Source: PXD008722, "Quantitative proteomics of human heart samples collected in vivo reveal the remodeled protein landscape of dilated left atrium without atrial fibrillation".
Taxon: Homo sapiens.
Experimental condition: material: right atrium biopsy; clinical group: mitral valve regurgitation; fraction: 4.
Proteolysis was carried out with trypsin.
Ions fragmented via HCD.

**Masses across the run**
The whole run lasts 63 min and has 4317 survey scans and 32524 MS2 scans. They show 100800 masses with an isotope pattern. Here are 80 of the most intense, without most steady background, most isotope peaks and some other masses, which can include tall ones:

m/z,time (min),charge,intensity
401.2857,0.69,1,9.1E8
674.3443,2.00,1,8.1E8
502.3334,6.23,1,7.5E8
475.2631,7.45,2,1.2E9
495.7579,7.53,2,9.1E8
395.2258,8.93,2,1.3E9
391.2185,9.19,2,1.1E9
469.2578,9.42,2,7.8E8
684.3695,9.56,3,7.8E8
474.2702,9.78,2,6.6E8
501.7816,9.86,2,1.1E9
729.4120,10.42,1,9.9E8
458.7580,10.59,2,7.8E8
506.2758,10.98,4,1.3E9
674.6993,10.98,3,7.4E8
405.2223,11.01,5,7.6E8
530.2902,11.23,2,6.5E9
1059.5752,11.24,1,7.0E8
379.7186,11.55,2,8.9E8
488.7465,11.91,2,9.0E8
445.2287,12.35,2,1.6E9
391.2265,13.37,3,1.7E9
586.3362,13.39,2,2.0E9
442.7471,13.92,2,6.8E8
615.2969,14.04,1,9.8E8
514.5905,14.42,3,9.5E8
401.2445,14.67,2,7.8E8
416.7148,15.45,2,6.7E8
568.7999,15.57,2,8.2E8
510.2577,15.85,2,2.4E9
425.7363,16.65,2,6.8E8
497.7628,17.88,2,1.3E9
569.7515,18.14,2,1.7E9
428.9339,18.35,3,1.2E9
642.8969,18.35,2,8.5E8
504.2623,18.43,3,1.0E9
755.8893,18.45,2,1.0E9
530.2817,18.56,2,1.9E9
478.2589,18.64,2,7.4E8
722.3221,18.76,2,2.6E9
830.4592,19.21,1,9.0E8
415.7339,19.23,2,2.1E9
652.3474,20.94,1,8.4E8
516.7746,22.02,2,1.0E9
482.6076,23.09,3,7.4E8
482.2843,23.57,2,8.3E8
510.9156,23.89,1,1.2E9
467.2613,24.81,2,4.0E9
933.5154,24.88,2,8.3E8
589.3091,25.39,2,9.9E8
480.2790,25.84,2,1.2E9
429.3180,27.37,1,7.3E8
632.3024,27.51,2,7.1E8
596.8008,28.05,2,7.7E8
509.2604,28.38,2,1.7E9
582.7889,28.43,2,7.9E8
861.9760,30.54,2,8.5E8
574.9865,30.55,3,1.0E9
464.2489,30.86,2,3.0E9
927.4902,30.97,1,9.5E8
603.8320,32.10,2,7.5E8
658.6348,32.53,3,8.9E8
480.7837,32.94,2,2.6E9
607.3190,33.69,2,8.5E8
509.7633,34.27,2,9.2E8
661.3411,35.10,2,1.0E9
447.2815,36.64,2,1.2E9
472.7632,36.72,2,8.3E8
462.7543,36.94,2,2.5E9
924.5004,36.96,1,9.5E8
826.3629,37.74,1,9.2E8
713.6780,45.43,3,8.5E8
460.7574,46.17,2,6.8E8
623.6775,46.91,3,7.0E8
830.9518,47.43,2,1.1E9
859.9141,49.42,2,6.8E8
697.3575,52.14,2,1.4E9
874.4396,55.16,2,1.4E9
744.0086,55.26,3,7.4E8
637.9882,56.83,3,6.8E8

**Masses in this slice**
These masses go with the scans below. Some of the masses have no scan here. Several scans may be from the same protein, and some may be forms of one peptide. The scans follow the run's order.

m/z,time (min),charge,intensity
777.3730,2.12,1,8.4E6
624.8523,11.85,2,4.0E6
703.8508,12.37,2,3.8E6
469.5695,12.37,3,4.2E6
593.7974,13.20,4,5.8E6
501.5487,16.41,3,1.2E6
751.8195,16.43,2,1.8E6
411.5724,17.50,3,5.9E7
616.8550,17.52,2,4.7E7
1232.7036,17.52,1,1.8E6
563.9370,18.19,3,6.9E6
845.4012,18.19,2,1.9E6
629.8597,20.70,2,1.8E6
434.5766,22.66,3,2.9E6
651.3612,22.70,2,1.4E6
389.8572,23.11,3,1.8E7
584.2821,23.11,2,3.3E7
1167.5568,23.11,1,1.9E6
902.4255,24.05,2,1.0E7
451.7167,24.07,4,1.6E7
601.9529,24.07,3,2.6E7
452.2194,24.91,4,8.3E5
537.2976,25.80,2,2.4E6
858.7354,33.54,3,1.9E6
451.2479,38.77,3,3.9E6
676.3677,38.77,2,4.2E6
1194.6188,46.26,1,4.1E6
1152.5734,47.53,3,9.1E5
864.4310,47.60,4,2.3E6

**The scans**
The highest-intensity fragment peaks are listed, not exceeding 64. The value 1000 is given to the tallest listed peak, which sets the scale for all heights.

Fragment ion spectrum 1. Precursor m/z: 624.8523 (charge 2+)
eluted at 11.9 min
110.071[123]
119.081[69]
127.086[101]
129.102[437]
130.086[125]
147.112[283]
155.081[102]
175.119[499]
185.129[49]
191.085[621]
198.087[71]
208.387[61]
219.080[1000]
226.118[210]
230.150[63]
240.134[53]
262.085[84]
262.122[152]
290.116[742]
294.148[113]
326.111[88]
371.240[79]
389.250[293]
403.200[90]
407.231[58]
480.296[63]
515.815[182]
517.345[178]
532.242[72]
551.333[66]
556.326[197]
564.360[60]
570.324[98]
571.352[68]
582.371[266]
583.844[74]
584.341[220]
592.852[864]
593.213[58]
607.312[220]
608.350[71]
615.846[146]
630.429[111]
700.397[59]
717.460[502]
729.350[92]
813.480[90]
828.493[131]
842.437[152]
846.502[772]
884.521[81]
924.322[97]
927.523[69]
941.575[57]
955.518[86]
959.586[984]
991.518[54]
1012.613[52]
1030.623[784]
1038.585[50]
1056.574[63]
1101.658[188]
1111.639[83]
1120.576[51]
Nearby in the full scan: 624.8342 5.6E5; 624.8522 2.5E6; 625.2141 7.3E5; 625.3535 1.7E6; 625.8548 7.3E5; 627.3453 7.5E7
Explained peaks: 129.102: y1-H2O; 130.086: y1-NH3; 147.112: y1; 155.081: b2-CH4SO; 185.129: int. AL; 191.085: a2; 219.080: b2; 226.118: b3-CH4SO; 262.122: a3; 290.116: b3; 371.240: y4-H2O; 389.250: y4; 403.200: b4; 480.296: y9++; 515.815: y10++; 517.345: y5; 532.242: b5; 551.333: y11++; 592.852: precursor-CH4SO++; 615.846: precursor-H2O++; 630.429: y6; 717.460: y7; 828.493: y8-H2O; 842.437: b8-H2O; 846.502: y8; 941.575: y9-H2O; 959.586: y9; 1012.613: y10-H2O; 1030.623: y10; 1038.585: b11-CH4SO; 1101.658: y11
Proposed peptides:
1. M[Oxidation]AALESLKGGKK (confidence 0.99)

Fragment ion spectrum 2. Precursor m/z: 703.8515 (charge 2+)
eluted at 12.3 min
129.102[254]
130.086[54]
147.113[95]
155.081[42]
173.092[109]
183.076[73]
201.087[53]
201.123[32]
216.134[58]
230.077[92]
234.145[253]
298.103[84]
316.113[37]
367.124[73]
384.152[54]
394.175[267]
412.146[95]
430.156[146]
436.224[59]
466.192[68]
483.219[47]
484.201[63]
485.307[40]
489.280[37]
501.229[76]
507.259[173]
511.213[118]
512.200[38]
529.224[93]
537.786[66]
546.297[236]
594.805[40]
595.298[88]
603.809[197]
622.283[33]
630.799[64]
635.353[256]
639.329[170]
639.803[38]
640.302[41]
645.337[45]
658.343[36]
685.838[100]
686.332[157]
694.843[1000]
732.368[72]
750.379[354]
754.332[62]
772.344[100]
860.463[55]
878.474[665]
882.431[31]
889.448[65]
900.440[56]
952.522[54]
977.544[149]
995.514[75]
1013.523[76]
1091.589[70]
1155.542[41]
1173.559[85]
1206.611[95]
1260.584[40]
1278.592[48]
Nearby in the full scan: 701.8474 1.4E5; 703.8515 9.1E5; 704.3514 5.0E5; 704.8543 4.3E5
Explained peaks: 129.102: y1-H2O; 130.086: y1-NH3; 147.113: y1; 173.092: a2; 183.076: b2-H2O; 201.087: b2; 216.134: y2-H2O; 230.077: int. DN; 234.145: y2; 298.103: b3-H2O; 316.113: b3; 394.175: y3; 412.146: b4-H2O; 430.156: b4; 485.307: int. KDKL; 489.280: y8++; 501.229: a5; 507.259: y4; 511.213: b5-H2O; 512.200: b5-NH3; 529.224: b5; 537.786: y9-NH3++; 546.297: y9++; 594.805: y10-H2O++; 595.298: y10-NH3++; 603.809: y10++; 622.283: b11-NH3++; 630.799: b11++; 635.353: y5; 639.329: y11++; 694.843: precursor-H2O++; 732.368: y6-H2O; 750.379: y6; 754.332: b7-H2O; 772.344: b7; 860.463: y7-H2O; 878.474: y7; 882.431: b8-H2O; 900.440: b8; 977.544: y8; 995.514: b9-H2O; 1013.523: b9; 1091.589: y9; 1155.542: b10-H2O; 1173.559: b10; 1206.611: y10; 1260.584: b11
Proposed peptides:
1. EADNVKDKLC[Carbamidomethyl]SK (confidence 0.99)

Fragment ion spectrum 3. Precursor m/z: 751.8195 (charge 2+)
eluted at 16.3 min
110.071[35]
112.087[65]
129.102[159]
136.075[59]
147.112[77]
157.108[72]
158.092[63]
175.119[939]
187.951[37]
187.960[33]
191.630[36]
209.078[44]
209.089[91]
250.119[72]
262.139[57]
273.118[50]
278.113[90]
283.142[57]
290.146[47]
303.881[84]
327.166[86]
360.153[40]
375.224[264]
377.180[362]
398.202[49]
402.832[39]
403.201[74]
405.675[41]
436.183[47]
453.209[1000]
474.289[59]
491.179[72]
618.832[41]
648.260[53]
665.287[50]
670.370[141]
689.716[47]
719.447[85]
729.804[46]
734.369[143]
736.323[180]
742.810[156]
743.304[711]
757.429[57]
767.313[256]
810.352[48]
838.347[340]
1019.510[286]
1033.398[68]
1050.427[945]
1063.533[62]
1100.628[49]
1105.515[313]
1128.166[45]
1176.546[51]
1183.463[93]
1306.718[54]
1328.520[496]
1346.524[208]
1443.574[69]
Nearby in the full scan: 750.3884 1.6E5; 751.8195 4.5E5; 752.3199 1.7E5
Explained peaks: 112.087: immonium R-NH3; 136.075: immonium Y; 157.108: y1-H2O; 158.092: y1-NH3; 175.119: y1; 273.118: y2-NH3; 290.146: y2; 360.153: y6-NH3++; 436.183: y3-NH3; 453.209: y3; 491.179: int. PDYD; 648.260: y5-NH3; 665.287: y5; 736.323: y6; 742.810: precursor-H2O++; 743.304: precursor-NH3++; 767.313: b6; 810.352: a7; 838.347: b7; 1033.398: b9-NH3; 1050.427: b9; 1183.463: y10; 1328.520: b11; 1346.524: y11
Proposed peptides:
1. RYTC[Carbamidomethyl]GEAPDYDR (confidence 0.99)

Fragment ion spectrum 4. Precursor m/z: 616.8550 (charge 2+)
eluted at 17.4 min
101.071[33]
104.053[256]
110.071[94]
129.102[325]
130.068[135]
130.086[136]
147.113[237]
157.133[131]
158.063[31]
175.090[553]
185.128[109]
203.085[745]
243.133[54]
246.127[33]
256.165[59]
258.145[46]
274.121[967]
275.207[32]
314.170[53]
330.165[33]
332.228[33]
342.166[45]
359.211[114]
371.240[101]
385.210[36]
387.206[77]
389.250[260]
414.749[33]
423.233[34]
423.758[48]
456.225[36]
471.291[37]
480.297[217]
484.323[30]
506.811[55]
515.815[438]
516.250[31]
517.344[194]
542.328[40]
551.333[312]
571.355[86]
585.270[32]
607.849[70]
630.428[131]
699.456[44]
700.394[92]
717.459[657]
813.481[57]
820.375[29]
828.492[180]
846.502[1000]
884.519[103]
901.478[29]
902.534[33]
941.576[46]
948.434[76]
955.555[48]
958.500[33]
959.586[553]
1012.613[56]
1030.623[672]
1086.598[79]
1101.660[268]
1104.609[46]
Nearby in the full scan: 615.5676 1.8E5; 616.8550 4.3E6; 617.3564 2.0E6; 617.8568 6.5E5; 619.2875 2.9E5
Against scan 1, this peptide measures about 15.99 Da lighter. The peaks in common include that scan's y7, y8, y9, y9++, y10, y10++, y11 and y11++. Shifted by that mass: scan 1's b2 to 203.085, b3 to 274.121, b4 to 387.206, b5 to 516.250.
Explained peaks: 104.053: immonium M; 129.102: y1-H2O; 130.086: y1-NH3; 147.113: y1; 157.133: int. AL-CO; 175.090: a2; 185.128: int. AL; 203.085: b2; 243.133: int. LE; 246.127: a3; 256.165: int. AAL; 274.121: b3; 275.207: y2; 314.170: int. ALE; 330.165: int. LES; 332.228: y3; 359.211: a4; 371.240: y4-H2O; 385.210: int. AALE; 387.206: b4; 389.250: y4; 414.749: y8-H2O++; 423.758: y8++; 471.291: y9-H2O++; 480.297: y9++; 506.811: y10-H2O++; 515.815: y10++; 516.250: b5; 517.344: y5; 542.328: y11-H2O++; 551.333: y11++; 585.270: b6-H2O; 607.849: precursor-H2O++; 630.428: y6; 699.456: y7-H2O; 717.459: y7; 828.492: y8-H2O; 846.502: y8; 901.478: b9; 941.576: y9-H2O; 958.500: b10; 959.586: y9; 1012.613: y10-H2O; 1030.623: y10; 1086.598: b11; 1101.660: y11
Proposed peptides:
1. MAALESLKGGKK (confidence 0.99)

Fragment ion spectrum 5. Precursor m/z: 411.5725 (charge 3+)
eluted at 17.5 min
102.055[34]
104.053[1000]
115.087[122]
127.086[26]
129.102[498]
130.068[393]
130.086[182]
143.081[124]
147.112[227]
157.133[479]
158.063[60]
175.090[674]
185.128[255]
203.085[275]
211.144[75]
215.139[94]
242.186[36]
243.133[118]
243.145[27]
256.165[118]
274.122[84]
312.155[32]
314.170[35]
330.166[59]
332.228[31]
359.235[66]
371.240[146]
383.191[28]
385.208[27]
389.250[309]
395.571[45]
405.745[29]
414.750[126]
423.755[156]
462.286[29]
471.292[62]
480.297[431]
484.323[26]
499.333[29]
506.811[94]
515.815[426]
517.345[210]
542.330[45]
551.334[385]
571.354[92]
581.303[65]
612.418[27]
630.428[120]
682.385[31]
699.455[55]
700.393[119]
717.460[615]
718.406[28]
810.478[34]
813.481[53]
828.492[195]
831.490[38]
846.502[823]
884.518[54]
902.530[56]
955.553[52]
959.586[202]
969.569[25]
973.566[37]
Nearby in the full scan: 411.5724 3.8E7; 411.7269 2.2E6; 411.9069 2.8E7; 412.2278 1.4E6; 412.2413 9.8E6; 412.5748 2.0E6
The same neutral mass as scan 4, in a different charge state and at about the same time. Shared peaks include that scan's y6, y7, y8, y8++, y9, y9++, y10++ and y11++.
Explained peaks: 102.055: immonium E; 104.053: immonium M; 115.087: int. AA-CO; 129.102: y1-H2O; 130.086: y1-NH3; 143.081: int. AA; 147.112: y1; 157.133: int. AL-CO; 175.090: a2; 185.128: int. AL; 203.085: b2; 215.139: int. LE-CO; 242.186: int. LK; 243.133: int. LE; 243.145: int. KGG; 256.165: int. AAL; 274.122: b3; 312.155: int. LES-H2O; 314.170: int. ALE; 330.166: int. LES; 332.228: y3; 359.235: y7++; 371.240: y4-H2O; 385.208: int. AALE; 389.250: y4; 414.750: y8-H2O++; 423.755: y8++; 471.292: y9-H2O++; 480.297: y9++; 506.811: y10-H2O++; 515.815: y10++; 517.345: y5; 542.330: y11-H2O++; 551.334: y11++; 630.428: y6; 699.455: y7-H2O; 717.460: y7; 828.492: y8-H2O; 846.502: y8; 959.586: y9
Proposed peptides:
1. MAALESLKGGKK (confidence 0.99)

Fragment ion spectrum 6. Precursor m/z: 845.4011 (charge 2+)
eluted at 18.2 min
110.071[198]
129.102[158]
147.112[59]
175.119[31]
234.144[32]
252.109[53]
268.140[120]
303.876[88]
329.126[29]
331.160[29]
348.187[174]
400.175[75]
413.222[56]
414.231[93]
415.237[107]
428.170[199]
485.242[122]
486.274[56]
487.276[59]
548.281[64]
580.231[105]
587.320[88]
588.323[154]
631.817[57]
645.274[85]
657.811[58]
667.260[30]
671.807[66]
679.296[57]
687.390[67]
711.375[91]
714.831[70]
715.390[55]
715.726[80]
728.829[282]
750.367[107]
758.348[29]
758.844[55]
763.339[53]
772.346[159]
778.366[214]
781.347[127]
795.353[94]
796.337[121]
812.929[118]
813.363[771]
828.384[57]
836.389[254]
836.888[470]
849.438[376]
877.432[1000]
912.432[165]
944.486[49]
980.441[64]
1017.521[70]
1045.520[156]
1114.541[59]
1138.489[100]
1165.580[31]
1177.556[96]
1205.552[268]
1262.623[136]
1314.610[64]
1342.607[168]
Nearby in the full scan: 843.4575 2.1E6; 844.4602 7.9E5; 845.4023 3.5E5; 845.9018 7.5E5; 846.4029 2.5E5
Explained peaks: 110.071: immonium H; 129.102: y1-H2O; 147.112: y1; 234.144: y2; 252.109: int. HN; 268.140: b2; 329.126: int. PAC[Carbamidomethyl]; 331.160: y3-NH3; 348.187: y3; 400.175: a3; 428.170: b3; 485.242: y4; 580.231: int. PAC[Carbamidomethyl]HN; 631.817: y12++; 645.274: y5; 667.260: int. PAC[Carbamidomethyl]HNS; 671.807: b12++; 679.296: b6; 728.829: b13++; 750.367: a7; 763.339: b14-H2O++; 772.346: b14++; 778.366: b7; 795.353: y7-H2O; 796.337: y7-NH3; 813.363: y7; 836.389: precursor-H2O++; 836.888: precursor-NH3++; 849.438: a8; 877.432: b8; 912.432: y8; 1017.521: a10; 1045.520: b10; 1165.580: y11; 1177.556: a11; 1205.552: b11; 1262.623: y12; 1314.610: a12; 1342.607: b12
Proposed peptides:
1. [Gln->pyro-Glu]-QRC[Carbamidomethyl]PPGVVPAC[Carbamidomethyl]HNSK (confidence 0.99)

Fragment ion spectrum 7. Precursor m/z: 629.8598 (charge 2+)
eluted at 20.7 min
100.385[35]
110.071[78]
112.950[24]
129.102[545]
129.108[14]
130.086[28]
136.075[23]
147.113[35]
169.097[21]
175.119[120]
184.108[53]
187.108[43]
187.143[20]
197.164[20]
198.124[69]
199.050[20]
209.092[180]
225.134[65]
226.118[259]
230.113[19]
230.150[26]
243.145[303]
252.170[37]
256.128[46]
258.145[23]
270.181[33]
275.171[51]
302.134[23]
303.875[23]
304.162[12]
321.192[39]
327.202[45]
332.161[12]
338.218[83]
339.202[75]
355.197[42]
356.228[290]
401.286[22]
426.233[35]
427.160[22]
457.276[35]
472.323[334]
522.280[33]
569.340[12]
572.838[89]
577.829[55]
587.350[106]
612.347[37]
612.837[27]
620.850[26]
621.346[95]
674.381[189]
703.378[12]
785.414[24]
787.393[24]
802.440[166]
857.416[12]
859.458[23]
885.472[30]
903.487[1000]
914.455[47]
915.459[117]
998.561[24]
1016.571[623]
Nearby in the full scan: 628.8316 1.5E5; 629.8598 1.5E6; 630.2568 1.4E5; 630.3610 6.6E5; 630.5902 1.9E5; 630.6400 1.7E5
Explained peaks: 175.119: y1; 225.134: b2-H2O; 226.118: b2-NH3; 230.113: int. TQ; 243.145: b2; 338.218: b3-H2O; 339.202: b3-NH3; 356.228: b3; 401.286: y3; 457.276: b4; 472.323: y4; 572.838: y10++; 587.350: y5; 620.850: precursor-H2O++; 621.346: precursor-NH3++; 674.381: y6; 785.414: y7-NH3; 787.393: b7; 802.440: y7; 885.472: y8-H2O; 903.487: y8; 998.561: y9-H2O; 1016.571: y9
Proposed peptides:
1. NKITQSN[Deamidated]AILR (confidence 0.99)

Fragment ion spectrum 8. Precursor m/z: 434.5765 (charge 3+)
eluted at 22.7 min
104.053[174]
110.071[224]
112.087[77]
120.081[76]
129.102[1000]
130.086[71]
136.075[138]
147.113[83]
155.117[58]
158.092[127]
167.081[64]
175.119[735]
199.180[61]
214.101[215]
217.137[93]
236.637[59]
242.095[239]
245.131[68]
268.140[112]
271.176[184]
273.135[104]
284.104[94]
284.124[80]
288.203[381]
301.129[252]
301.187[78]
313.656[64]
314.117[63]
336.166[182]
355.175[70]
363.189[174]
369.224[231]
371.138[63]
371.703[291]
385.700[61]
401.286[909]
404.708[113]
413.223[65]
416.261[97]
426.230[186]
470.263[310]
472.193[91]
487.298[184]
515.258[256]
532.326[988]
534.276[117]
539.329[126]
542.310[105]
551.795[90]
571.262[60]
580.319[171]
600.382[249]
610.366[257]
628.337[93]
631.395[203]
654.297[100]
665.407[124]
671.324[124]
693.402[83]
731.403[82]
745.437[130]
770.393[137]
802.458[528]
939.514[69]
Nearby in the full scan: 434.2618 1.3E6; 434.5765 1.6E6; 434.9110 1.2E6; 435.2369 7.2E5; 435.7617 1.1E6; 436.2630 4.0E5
Explained peaks: 104.053: immonium M; 110.071: immonium H; 112.087: immonium R-NH3; 136.075: immonium Y; 158.092: y1-NH3; 175.119: y1; 217.137: int. ML-CO; 245.131: int. ML; 271.176: y2-NH3; 273.135: int. YH-CO; 288.203: y2; 301.129: int. YH; 336.166: b6++; 385.700: b7++; 401.286: y3; 470.263: y8++; 472.193: int. YHGN; 532.326: y4; 551.795: y9++; 631.395: y5; 654.297: b6-NH3; 671.324: b6; 745.437: y6; 770.393: b7; 802.458: y7; 939.514: y8
Proposed peptides:
1. AKYHGNVMLLR (confidence 0.98)

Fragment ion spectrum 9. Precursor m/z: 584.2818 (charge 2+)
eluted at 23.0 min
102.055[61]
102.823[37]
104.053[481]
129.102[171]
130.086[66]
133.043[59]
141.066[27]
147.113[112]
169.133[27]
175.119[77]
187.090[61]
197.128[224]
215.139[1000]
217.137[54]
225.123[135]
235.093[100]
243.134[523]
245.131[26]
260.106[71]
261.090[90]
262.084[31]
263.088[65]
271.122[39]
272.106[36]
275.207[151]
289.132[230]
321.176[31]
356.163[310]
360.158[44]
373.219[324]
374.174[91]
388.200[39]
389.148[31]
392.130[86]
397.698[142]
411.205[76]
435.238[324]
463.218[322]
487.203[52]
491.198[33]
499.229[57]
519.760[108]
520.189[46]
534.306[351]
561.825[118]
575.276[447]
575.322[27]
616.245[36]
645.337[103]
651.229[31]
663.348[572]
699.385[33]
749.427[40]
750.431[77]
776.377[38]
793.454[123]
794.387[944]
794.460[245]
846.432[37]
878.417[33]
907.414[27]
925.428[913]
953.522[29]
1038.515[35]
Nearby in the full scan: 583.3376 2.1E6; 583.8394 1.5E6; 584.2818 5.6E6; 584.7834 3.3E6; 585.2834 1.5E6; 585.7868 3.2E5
Explained peaks: 102.055: a1; 104.053: immonium M; 129.102: y1-H2O; 130.086: y1-NH3; 133.043: immonium C(cam); 147.113: y1; 215.139: a2; 217.137: int. LM-CO; 225.123: b2-H2O; 235.093: int. MM-CO; 243.134: b2; 245.131: int. LM; 260.106: int. VC[Carbamidomethyl]; 261.090: int. ME; 263.088: int. MM; 275.207: y2; 289.132: int. C[Carbamidomethyl]K; 356.163: b3-H2O; 360.158: int. MEV; 374.174: b3; 388.200: int. VC[Carbamidomethyl]K; 389.148: int. EVC[Carbamidomethyl]; 392.130: int. MME; 397.698: y6++; 435.238: y3; 463.218: y7++; 487.203: b4-H2O; 491.198: int. MMEV; 519.760: y8++; 520.189: int. MEVC[Carbamidomethyl]; 534.306: y4; 575.276: precursor-H2O++; 616.245: b5-H2O; 645.337: y5-H2O; 663.348: y5; 776.377: y6-H2O; 794.387: y6; 907.414: y7-H2O; 925.428: y7; 1038.515: y8
Proposed peptides:
1. ELMMEVC[Carbamidomethyl]KK (confidence 0.99)

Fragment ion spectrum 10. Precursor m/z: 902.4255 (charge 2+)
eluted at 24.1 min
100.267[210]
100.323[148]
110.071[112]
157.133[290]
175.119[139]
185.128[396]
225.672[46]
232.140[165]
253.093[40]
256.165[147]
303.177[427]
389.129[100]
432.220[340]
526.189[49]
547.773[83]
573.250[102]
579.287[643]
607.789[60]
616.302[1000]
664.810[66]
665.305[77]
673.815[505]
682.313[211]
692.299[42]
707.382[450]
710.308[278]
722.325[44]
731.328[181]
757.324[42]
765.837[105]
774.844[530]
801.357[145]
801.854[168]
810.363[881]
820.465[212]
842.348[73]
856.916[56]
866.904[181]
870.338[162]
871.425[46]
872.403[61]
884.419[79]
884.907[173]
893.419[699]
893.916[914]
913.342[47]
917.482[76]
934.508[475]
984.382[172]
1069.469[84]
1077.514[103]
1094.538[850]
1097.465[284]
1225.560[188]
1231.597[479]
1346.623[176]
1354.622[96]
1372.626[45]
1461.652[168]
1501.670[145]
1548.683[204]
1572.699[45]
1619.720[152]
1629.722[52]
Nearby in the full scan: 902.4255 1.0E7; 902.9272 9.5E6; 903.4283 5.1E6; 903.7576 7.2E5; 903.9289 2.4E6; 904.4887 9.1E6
Explained peaks: 110.071: immonium H; 157.133: a2; 175.119: y1; 185.128: b2; 232.140: y2; 253.093: int. DH; 256.165: b3; 303.177: y3; 389.129: int. ASDD; 432.220: y4; 547.773: y9++; 573.250: b6; 579.287: y5; 607.789: y10-NH3++; 616.302: y10++; 664.810: y11-H2O++; 665.305: y11-NH3++; 673.815: y11++; 682.313: a7; 692.299: b7-H2O; 707.382: y6; 710.308: b7; 722.325: y12-H2O++; 731.328: y12++; 765.837: y13-H2O++; 774.844: y13++; 801.357: y14-H2O++; 801.854: y14-NH3++; 810.363: y14++; 820.465: y7; 842.348: a8; 866.904: y15++; 870.338: b8; 893.419: precursor-H2O++; 893.916: precursor-NH3++; 917.482: y8-NH3; 934.508: y8; 984.382: b9; 1069.469: a10; 1077.514: y9-NH3; 1094.538: y9; 1097.465: b10; 1225.560: b11; 1231.597: y10; 1346.623: y11; 1354.622: b12-H2O; 1372.626: b12; 1461.652: y12; 1501.670: b13; 1548.683: y13; 1572.699: b14; 1619.720: y14; 1629.722: b15
Proposed peptides:
1. ALASDDHC[Carbamidomethyl]NLKFEAGR (confidence 0.99)

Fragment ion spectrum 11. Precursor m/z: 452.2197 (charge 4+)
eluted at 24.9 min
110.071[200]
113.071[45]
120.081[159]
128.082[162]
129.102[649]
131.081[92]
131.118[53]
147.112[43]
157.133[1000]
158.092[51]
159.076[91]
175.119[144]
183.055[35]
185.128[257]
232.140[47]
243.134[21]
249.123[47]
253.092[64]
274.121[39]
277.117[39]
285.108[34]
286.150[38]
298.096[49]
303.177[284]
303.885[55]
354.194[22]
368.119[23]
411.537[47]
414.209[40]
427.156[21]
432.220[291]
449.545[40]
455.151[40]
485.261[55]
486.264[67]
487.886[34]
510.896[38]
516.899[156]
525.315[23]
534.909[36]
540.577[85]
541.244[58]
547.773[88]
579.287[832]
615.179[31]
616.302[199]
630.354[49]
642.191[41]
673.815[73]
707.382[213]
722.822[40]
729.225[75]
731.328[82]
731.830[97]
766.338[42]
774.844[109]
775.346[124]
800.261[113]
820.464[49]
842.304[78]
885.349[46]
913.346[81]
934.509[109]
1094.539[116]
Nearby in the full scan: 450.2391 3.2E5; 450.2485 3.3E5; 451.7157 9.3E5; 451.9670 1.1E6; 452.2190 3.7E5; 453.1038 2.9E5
Explained peaks: 110.071: immonium H; 120.081: immonium F; 131.081: int. AS-CO; 157.133: a2; 158.092: y1-NH3; 159.076: int. AS; 175.119: y1; 185.128: b2; 232.140: y2; 249.123: int. FE-CO; 253.092: int. DH; 277.117: int. FE; 286.150: y3-NH3; 298.096: int. HC[Carbamidomethyl]; 303.177: y3; 354.194: y6++; 368.119: int. DDH; 414.209: y4-H2O; 432.220: y4; 449.545: y11+++; 455.151: int. SDDH; 487.886: y12+++; 516.899: y13+++; 540.577: y14+++; 547.773: y9++; 579.287: y5; 616.302: y10++; 673.815: y11++; 707.382: y6; 722.822: y12-NH3++; 731.328: y12++; 731.830: y12++ isotope; 766.338: y13-NH3++; 774.844: y13++; 775.346: y13++ isotope; 820.464: y7; 934.509: y8; 1094.539: y9
Proposed peptides:
1. ALASDDHC[Carbamidomethyl]NLKFEAGR with an M+2 precursor (confidence 0.99)

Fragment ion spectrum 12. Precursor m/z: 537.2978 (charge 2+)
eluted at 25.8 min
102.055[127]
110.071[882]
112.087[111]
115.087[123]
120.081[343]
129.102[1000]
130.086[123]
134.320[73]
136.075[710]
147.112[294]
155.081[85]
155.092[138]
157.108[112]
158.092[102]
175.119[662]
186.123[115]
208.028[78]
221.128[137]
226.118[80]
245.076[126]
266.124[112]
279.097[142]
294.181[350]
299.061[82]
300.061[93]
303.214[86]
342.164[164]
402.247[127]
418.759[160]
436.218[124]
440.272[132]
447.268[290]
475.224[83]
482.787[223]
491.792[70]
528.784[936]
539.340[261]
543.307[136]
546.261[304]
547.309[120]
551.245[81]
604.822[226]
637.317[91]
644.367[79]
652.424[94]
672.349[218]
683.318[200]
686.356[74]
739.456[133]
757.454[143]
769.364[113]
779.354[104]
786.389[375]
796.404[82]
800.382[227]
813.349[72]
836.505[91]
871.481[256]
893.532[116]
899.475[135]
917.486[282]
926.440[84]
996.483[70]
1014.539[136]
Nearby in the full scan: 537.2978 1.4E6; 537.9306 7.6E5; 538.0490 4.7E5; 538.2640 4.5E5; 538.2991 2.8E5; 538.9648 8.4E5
Explained peaks: 102.055: immonium E; 112.087: immonium R-NH3; 157.108: y1-H2O; 158.092: y1-NH3; 175.119: y1; 402.247: y3; 528.784: precursor-NH3++; 543.307: b4; 644.367: y5; 672.349: b5; 757.454: y6; 769.364: b6-NH3; 786.389: b6; 871.481: a7; 899.475: b7; 917.486: y7
Proposed peptides:
1. RC[Carbamidomethyl]LLENIR (confidence 0.99)

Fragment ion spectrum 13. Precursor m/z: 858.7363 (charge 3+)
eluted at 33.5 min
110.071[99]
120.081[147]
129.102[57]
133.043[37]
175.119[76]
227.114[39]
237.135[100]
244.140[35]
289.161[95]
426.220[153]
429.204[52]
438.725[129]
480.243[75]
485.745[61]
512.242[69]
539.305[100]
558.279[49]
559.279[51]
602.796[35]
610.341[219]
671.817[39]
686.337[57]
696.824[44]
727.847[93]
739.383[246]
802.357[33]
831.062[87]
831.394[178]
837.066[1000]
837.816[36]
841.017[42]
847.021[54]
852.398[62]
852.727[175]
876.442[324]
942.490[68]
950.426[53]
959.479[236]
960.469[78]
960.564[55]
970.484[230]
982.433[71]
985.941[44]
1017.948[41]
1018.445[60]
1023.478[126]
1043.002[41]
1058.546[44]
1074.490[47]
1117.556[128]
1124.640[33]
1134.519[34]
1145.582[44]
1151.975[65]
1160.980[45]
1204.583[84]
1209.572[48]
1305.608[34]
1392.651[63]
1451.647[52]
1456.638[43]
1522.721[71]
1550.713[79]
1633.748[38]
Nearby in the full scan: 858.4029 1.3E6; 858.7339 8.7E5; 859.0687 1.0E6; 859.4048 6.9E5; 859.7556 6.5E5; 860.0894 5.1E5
Explained peaks: 110.071: immonium H; 120.081: immonium F; 133.043: immonium C(cam); 175.119: y1; 227.114: b2-NH3; 244.140: b2; 289.161: y2; 426.220: y3; 429.204: b7++; 438.725: y7++; 480.243: y8-CH4SO++; 485.745: b8++; 512.242: y8++; 539.305: y4; 558.279: b4; 559.279: b9++; 602.796: b10++; 610.341: y5; 686.337: b5; 739.383: y6; 802.357: y13++; 837.066: precursor-CH4SO+++; 852.398: precursor-H2O+++; 852.727: precursor-NH3+++; 876.442: y7; 942.490: a8; 959.479: y8-CH4SO; 970.484: b8; 982.433: b16++; 1017.948: b17++; 1018.445: b17++ isotope; 1023.478: y8; 1058.546: y9-CH4SO; 1074.490: b18++; 1117.556: b9; 1145.582: y10-CH4SO; 1204.583: b10; 1209.572: y10; 1305.608: y11-CH4SO; 1392.651: y12-CH4SO; 1451.647: b12; 1456.638: y12; 1522.721: a13; 1550.713: b13; 1633.748: b14-CH4SO
Proposed peptides:
1. SRWQQGNIFSC[Carbamidomethyl]SVM[Oxidation]HEALHNR with an M+1 precursor (confidence 0.99)

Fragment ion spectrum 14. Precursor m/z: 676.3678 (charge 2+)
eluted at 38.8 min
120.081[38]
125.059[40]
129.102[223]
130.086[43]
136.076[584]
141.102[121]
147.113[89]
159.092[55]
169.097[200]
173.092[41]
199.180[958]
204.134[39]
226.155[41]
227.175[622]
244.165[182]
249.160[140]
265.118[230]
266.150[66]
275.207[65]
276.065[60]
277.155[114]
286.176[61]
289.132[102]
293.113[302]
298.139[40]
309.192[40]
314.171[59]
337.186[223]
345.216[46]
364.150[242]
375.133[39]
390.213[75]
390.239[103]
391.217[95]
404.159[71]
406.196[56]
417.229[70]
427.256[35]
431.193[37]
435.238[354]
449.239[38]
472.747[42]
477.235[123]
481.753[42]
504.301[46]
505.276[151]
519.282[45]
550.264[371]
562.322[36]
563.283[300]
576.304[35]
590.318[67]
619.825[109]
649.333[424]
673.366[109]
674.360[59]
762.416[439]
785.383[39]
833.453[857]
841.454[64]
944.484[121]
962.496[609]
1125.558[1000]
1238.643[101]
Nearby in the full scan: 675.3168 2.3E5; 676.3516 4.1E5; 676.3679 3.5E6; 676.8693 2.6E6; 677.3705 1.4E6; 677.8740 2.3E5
Explained peaks: 129.102: y1-H2O; 130.086: y1-NH3; 136.076: immonium Y; 147.113: y1; 199.180: a2; 227.175: b2; 249.160: int. LY-CO; 265.118: int. YE-CO; 275.207: y2; 276.065: int. DC[Carbamidomethyl]; 277.155: int. LY; 289.132: int. C[Carbamidomethyl]K; 293.113: int. YE; 314.171: int. EAL; 364.150: int. YEA; 375.133: int. VDC[Carbamidomethyl]; 390.239: b3; 404.159: int. DC[Carbamidomethyl]K; 406.196: int. LYE; 417.229: y7++; 435.238: y3; 472.747: y8-H2O++; 477.235: int. LYEA; 481.753: y8++; 519.282: b4; 550.264: y4; 562.322: a5; 563.283: y9++; 590.318: b5; 619.825: y10++; 649.333: y5; 762.416: y6; 833.453: y7; 944.484: y8-H2O; 962.496: y8; 1125.558: y9; 1238.643: y10
Proposed peptides:
1. LLYEALVDC[Carbamidomethyl]KK (confidence 0.99)

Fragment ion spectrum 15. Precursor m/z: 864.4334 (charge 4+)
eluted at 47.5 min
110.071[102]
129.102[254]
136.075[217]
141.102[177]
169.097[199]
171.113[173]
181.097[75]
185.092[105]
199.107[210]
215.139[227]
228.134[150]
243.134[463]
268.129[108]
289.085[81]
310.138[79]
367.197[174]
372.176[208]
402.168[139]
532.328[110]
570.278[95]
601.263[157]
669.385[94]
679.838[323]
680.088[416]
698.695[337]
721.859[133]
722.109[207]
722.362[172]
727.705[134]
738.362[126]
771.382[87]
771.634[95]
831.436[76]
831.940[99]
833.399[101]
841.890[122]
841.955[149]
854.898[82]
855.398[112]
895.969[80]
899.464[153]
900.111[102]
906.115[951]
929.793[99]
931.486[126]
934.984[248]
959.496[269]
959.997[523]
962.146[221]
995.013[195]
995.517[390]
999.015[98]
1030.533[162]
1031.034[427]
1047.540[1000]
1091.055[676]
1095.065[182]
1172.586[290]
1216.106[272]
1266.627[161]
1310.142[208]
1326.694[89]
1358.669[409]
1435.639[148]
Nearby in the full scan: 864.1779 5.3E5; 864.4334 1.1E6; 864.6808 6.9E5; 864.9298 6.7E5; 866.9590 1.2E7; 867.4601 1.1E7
Explained peaks: 110.071: immonium H; 136.075: immonium Y; 141.102: int. PA-CO; 169.097: int. PA; 171.113: int. PT-CO; 181.097: int. PT-H2O; 185.092: int. PS; 199.107: int. PT; 215.139: a2; 243.134: b2; 367.197: int. PTPA; 372.176: b3; 532.328: y4; 570.278: b5; 669.385: y5; 698.695: y19+++; 727.705: y20+++; 738.362: b7; 771.382: y29++++; 771.634: y29++++ isotope; 841.955: y15++; 899.464: y16++; 906.115: y25+++; 929.793: y26+++; 934.984: y17++; 962.146: y27+++; 999.015: y18++; 1047.540: y19++; 1091.055: y20++; 1172.586: y21++; 1216.106: y22++; 1266.627: y23++; 1310.142: y24++; 1358.669: y25++
Proposed peptides:
1. LEEPTPAPSTSYSPQADSLRTPSTEAAHIMLR with an M+1 precursor (confidence 0.99)

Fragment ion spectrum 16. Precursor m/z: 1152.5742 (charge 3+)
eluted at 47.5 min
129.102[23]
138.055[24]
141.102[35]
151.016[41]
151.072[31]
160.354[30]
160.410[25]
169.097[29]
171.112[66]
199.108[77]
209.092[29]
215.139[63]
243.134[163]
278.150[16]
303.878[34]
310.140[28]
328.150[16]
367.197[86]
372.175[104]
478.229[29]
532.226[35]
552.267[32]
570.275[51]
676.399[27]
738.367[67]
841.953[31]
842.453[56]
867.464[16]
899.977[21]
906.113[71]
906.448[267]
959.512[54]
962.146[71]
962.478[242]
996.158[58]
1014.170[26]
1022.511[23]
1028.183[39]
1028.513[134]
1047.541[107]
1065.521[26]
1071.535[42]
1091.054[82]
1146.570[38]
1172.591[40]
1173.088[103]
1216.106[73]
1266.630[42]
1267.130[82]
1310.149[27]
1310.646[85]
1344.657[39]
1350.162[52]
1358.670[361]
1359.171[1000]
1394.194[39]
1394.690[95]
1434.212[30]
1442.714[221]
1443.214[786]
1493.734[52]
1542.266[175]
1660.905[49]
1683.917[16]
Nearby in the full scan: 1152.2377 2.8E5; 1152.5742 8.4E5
Explained peaks: 215.139: a2; 243.134: b2; 310.140: int. EPT-H2O; 328.150: int. EPT; 367.197: int. PTPA; 372.175: b3; 552.267: b5-H2O; 570.275: b5; 738.367: b7; 841.953: y15++; 842.453: y15++ isotope; 1028.183: y29+++; 1028.513: y29+++ isotope; 1047.541: y19++; 1091.054: y20++; 1172.591: y21++; 1173.088: y21++ isotope; 1216.106: y22++; 1266.630: y23++; 1267.130: y23++ isotope; 1310.149: y24++; 1310.646: y24++ isotope; 1350.162: y25-NH3++; 1358.670: y25++; 1359.171: y25++ isotope; 1394.194: y26++; 1394.690: y26++ isotope; 1434.212: y27-NH3++; 1442.714: y27++; 1443.214: y27++ isotope
Proposed peptides:
1. LEEPTPAPSTSYSPQADSLRTPSTEAAHIMLR with an M+2 precursor (confidence 0.90)

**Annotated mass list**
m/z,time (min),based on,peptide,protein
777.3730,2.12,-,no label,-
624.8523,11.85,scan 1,M[Oxidation]AALESLKGGKK,MYOM1
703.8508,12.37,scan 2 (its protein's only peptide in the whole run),EADNVKDKLC[Carbamidomethyl]SK,CNPY2 (rests on one peptide)
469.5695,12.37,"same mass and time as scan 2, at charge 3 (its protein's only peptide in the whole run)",EADNVKDKLC[Carbamidomethyl]SK,CNPY2 (rests on one peptide)
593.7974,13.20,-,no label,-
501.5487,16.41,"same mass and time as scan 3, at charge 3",RYTC[Carbamidomethyl]GEAPDYDR,GSTM3
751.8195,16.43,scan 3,RYTC[Carbamidomethyl]GEAPDYDR,GSTM3
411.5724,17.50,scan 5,MAALESLKGGKK,MYOM1
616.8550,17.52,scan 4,MAALESLKGGKK,MYOM1
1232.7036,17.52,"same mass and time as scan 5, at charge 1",MAALESLKGGKK,MYOM1
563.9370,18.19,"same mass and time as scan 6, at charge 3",[Gln->pyro-Glu]-QRC[Carbamidomethyl]PPGVVPAC[Carbamidomethyl]HNSK,FASN
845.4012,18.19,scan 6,[Gln->pyro-Glu]-QRC[Carbamidomethyl]PPGVVPAC[Carbamidomethyl]HNSK,FASN
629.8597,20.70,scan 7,NKITQSN[Deamidated]AILR,GSTM3
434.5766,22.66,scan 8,AKYHGNVMLLR,FASN
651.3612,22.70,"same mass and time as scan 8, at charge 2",AKYHGNVMLLR,FASN
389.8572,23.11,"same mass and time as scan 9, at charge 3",ELMMEVC[Carbamidomethyl]KK,MYOM1
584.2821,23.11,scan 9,ELMMEVC[Carbamidomethyl]KK,MYOM1
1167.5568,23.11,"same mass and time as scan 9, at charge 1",ELMMEVC[Carbamidomethyl]KK,MYOM1
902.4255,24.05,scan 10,ALASDDHC[Carbamidomethyl]NLKFEAGR,MYOM1
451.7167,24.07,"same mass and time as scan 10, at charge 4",ALASDDHC[Carbamidomethyl]NLKFEAGR,MYOM1
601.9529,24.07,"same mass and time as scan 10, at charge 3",ALASDDHC[Carbamidomethyl]NLKFEAGR,MYOM1
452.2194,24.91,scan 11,ALASDDHC[Carbamidomethyl]NLKFEAGR with an M+2 precursor,MYOM1
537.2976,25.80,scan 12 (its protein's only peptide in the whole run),RC[Carbamidomethyl]LLENIR,URGCP (rests on one peptide)
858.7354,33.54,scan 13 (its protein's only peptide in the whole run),SRWQQGNIFSC[Carbamidomethyl]SVM[Oxidation]HEALHNR with an M+1 precursor,IGHG3 (rests on one peptide)
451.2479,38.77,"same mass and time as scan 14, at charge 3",LLYEALVDC[Carbamidomethyl]KK,EIF3M
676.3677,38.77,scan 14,LLYEALVDC[Carbamidomethyl]KK,EIF3M
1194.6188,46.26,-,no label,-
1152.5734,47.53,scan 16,LEEPTPAPSTSYSPQADSLRTPSTEAAHIMLR with an M+2 precursor,TJP1
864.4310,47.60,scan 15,LEEPTPAPSTSYSPQADSLRTPSTEAAHIMLR with an M+1 precursor,TJP1

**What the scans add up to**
- Scans 1, 4, 5, 9, 10 and 11: 3 peptides of Myomesin-1 (MYOM1, P52179). These scans cover residues 1450-1458, 1612-1627 and 1672-1683 of its 1685 residues.
- Scans 3 and 7: 2 peptides of Glutathione S-transferase Mu 3 (GSTM3, P21266). These scans cover residues 36-47 and 72-82 of its 225 residues.
- Scans 6 and 8: 2 peptides of Fatty acid synthase (FASN, P49327). These scans cover residues 632-646 and 2437-2447 of its 2511 residues.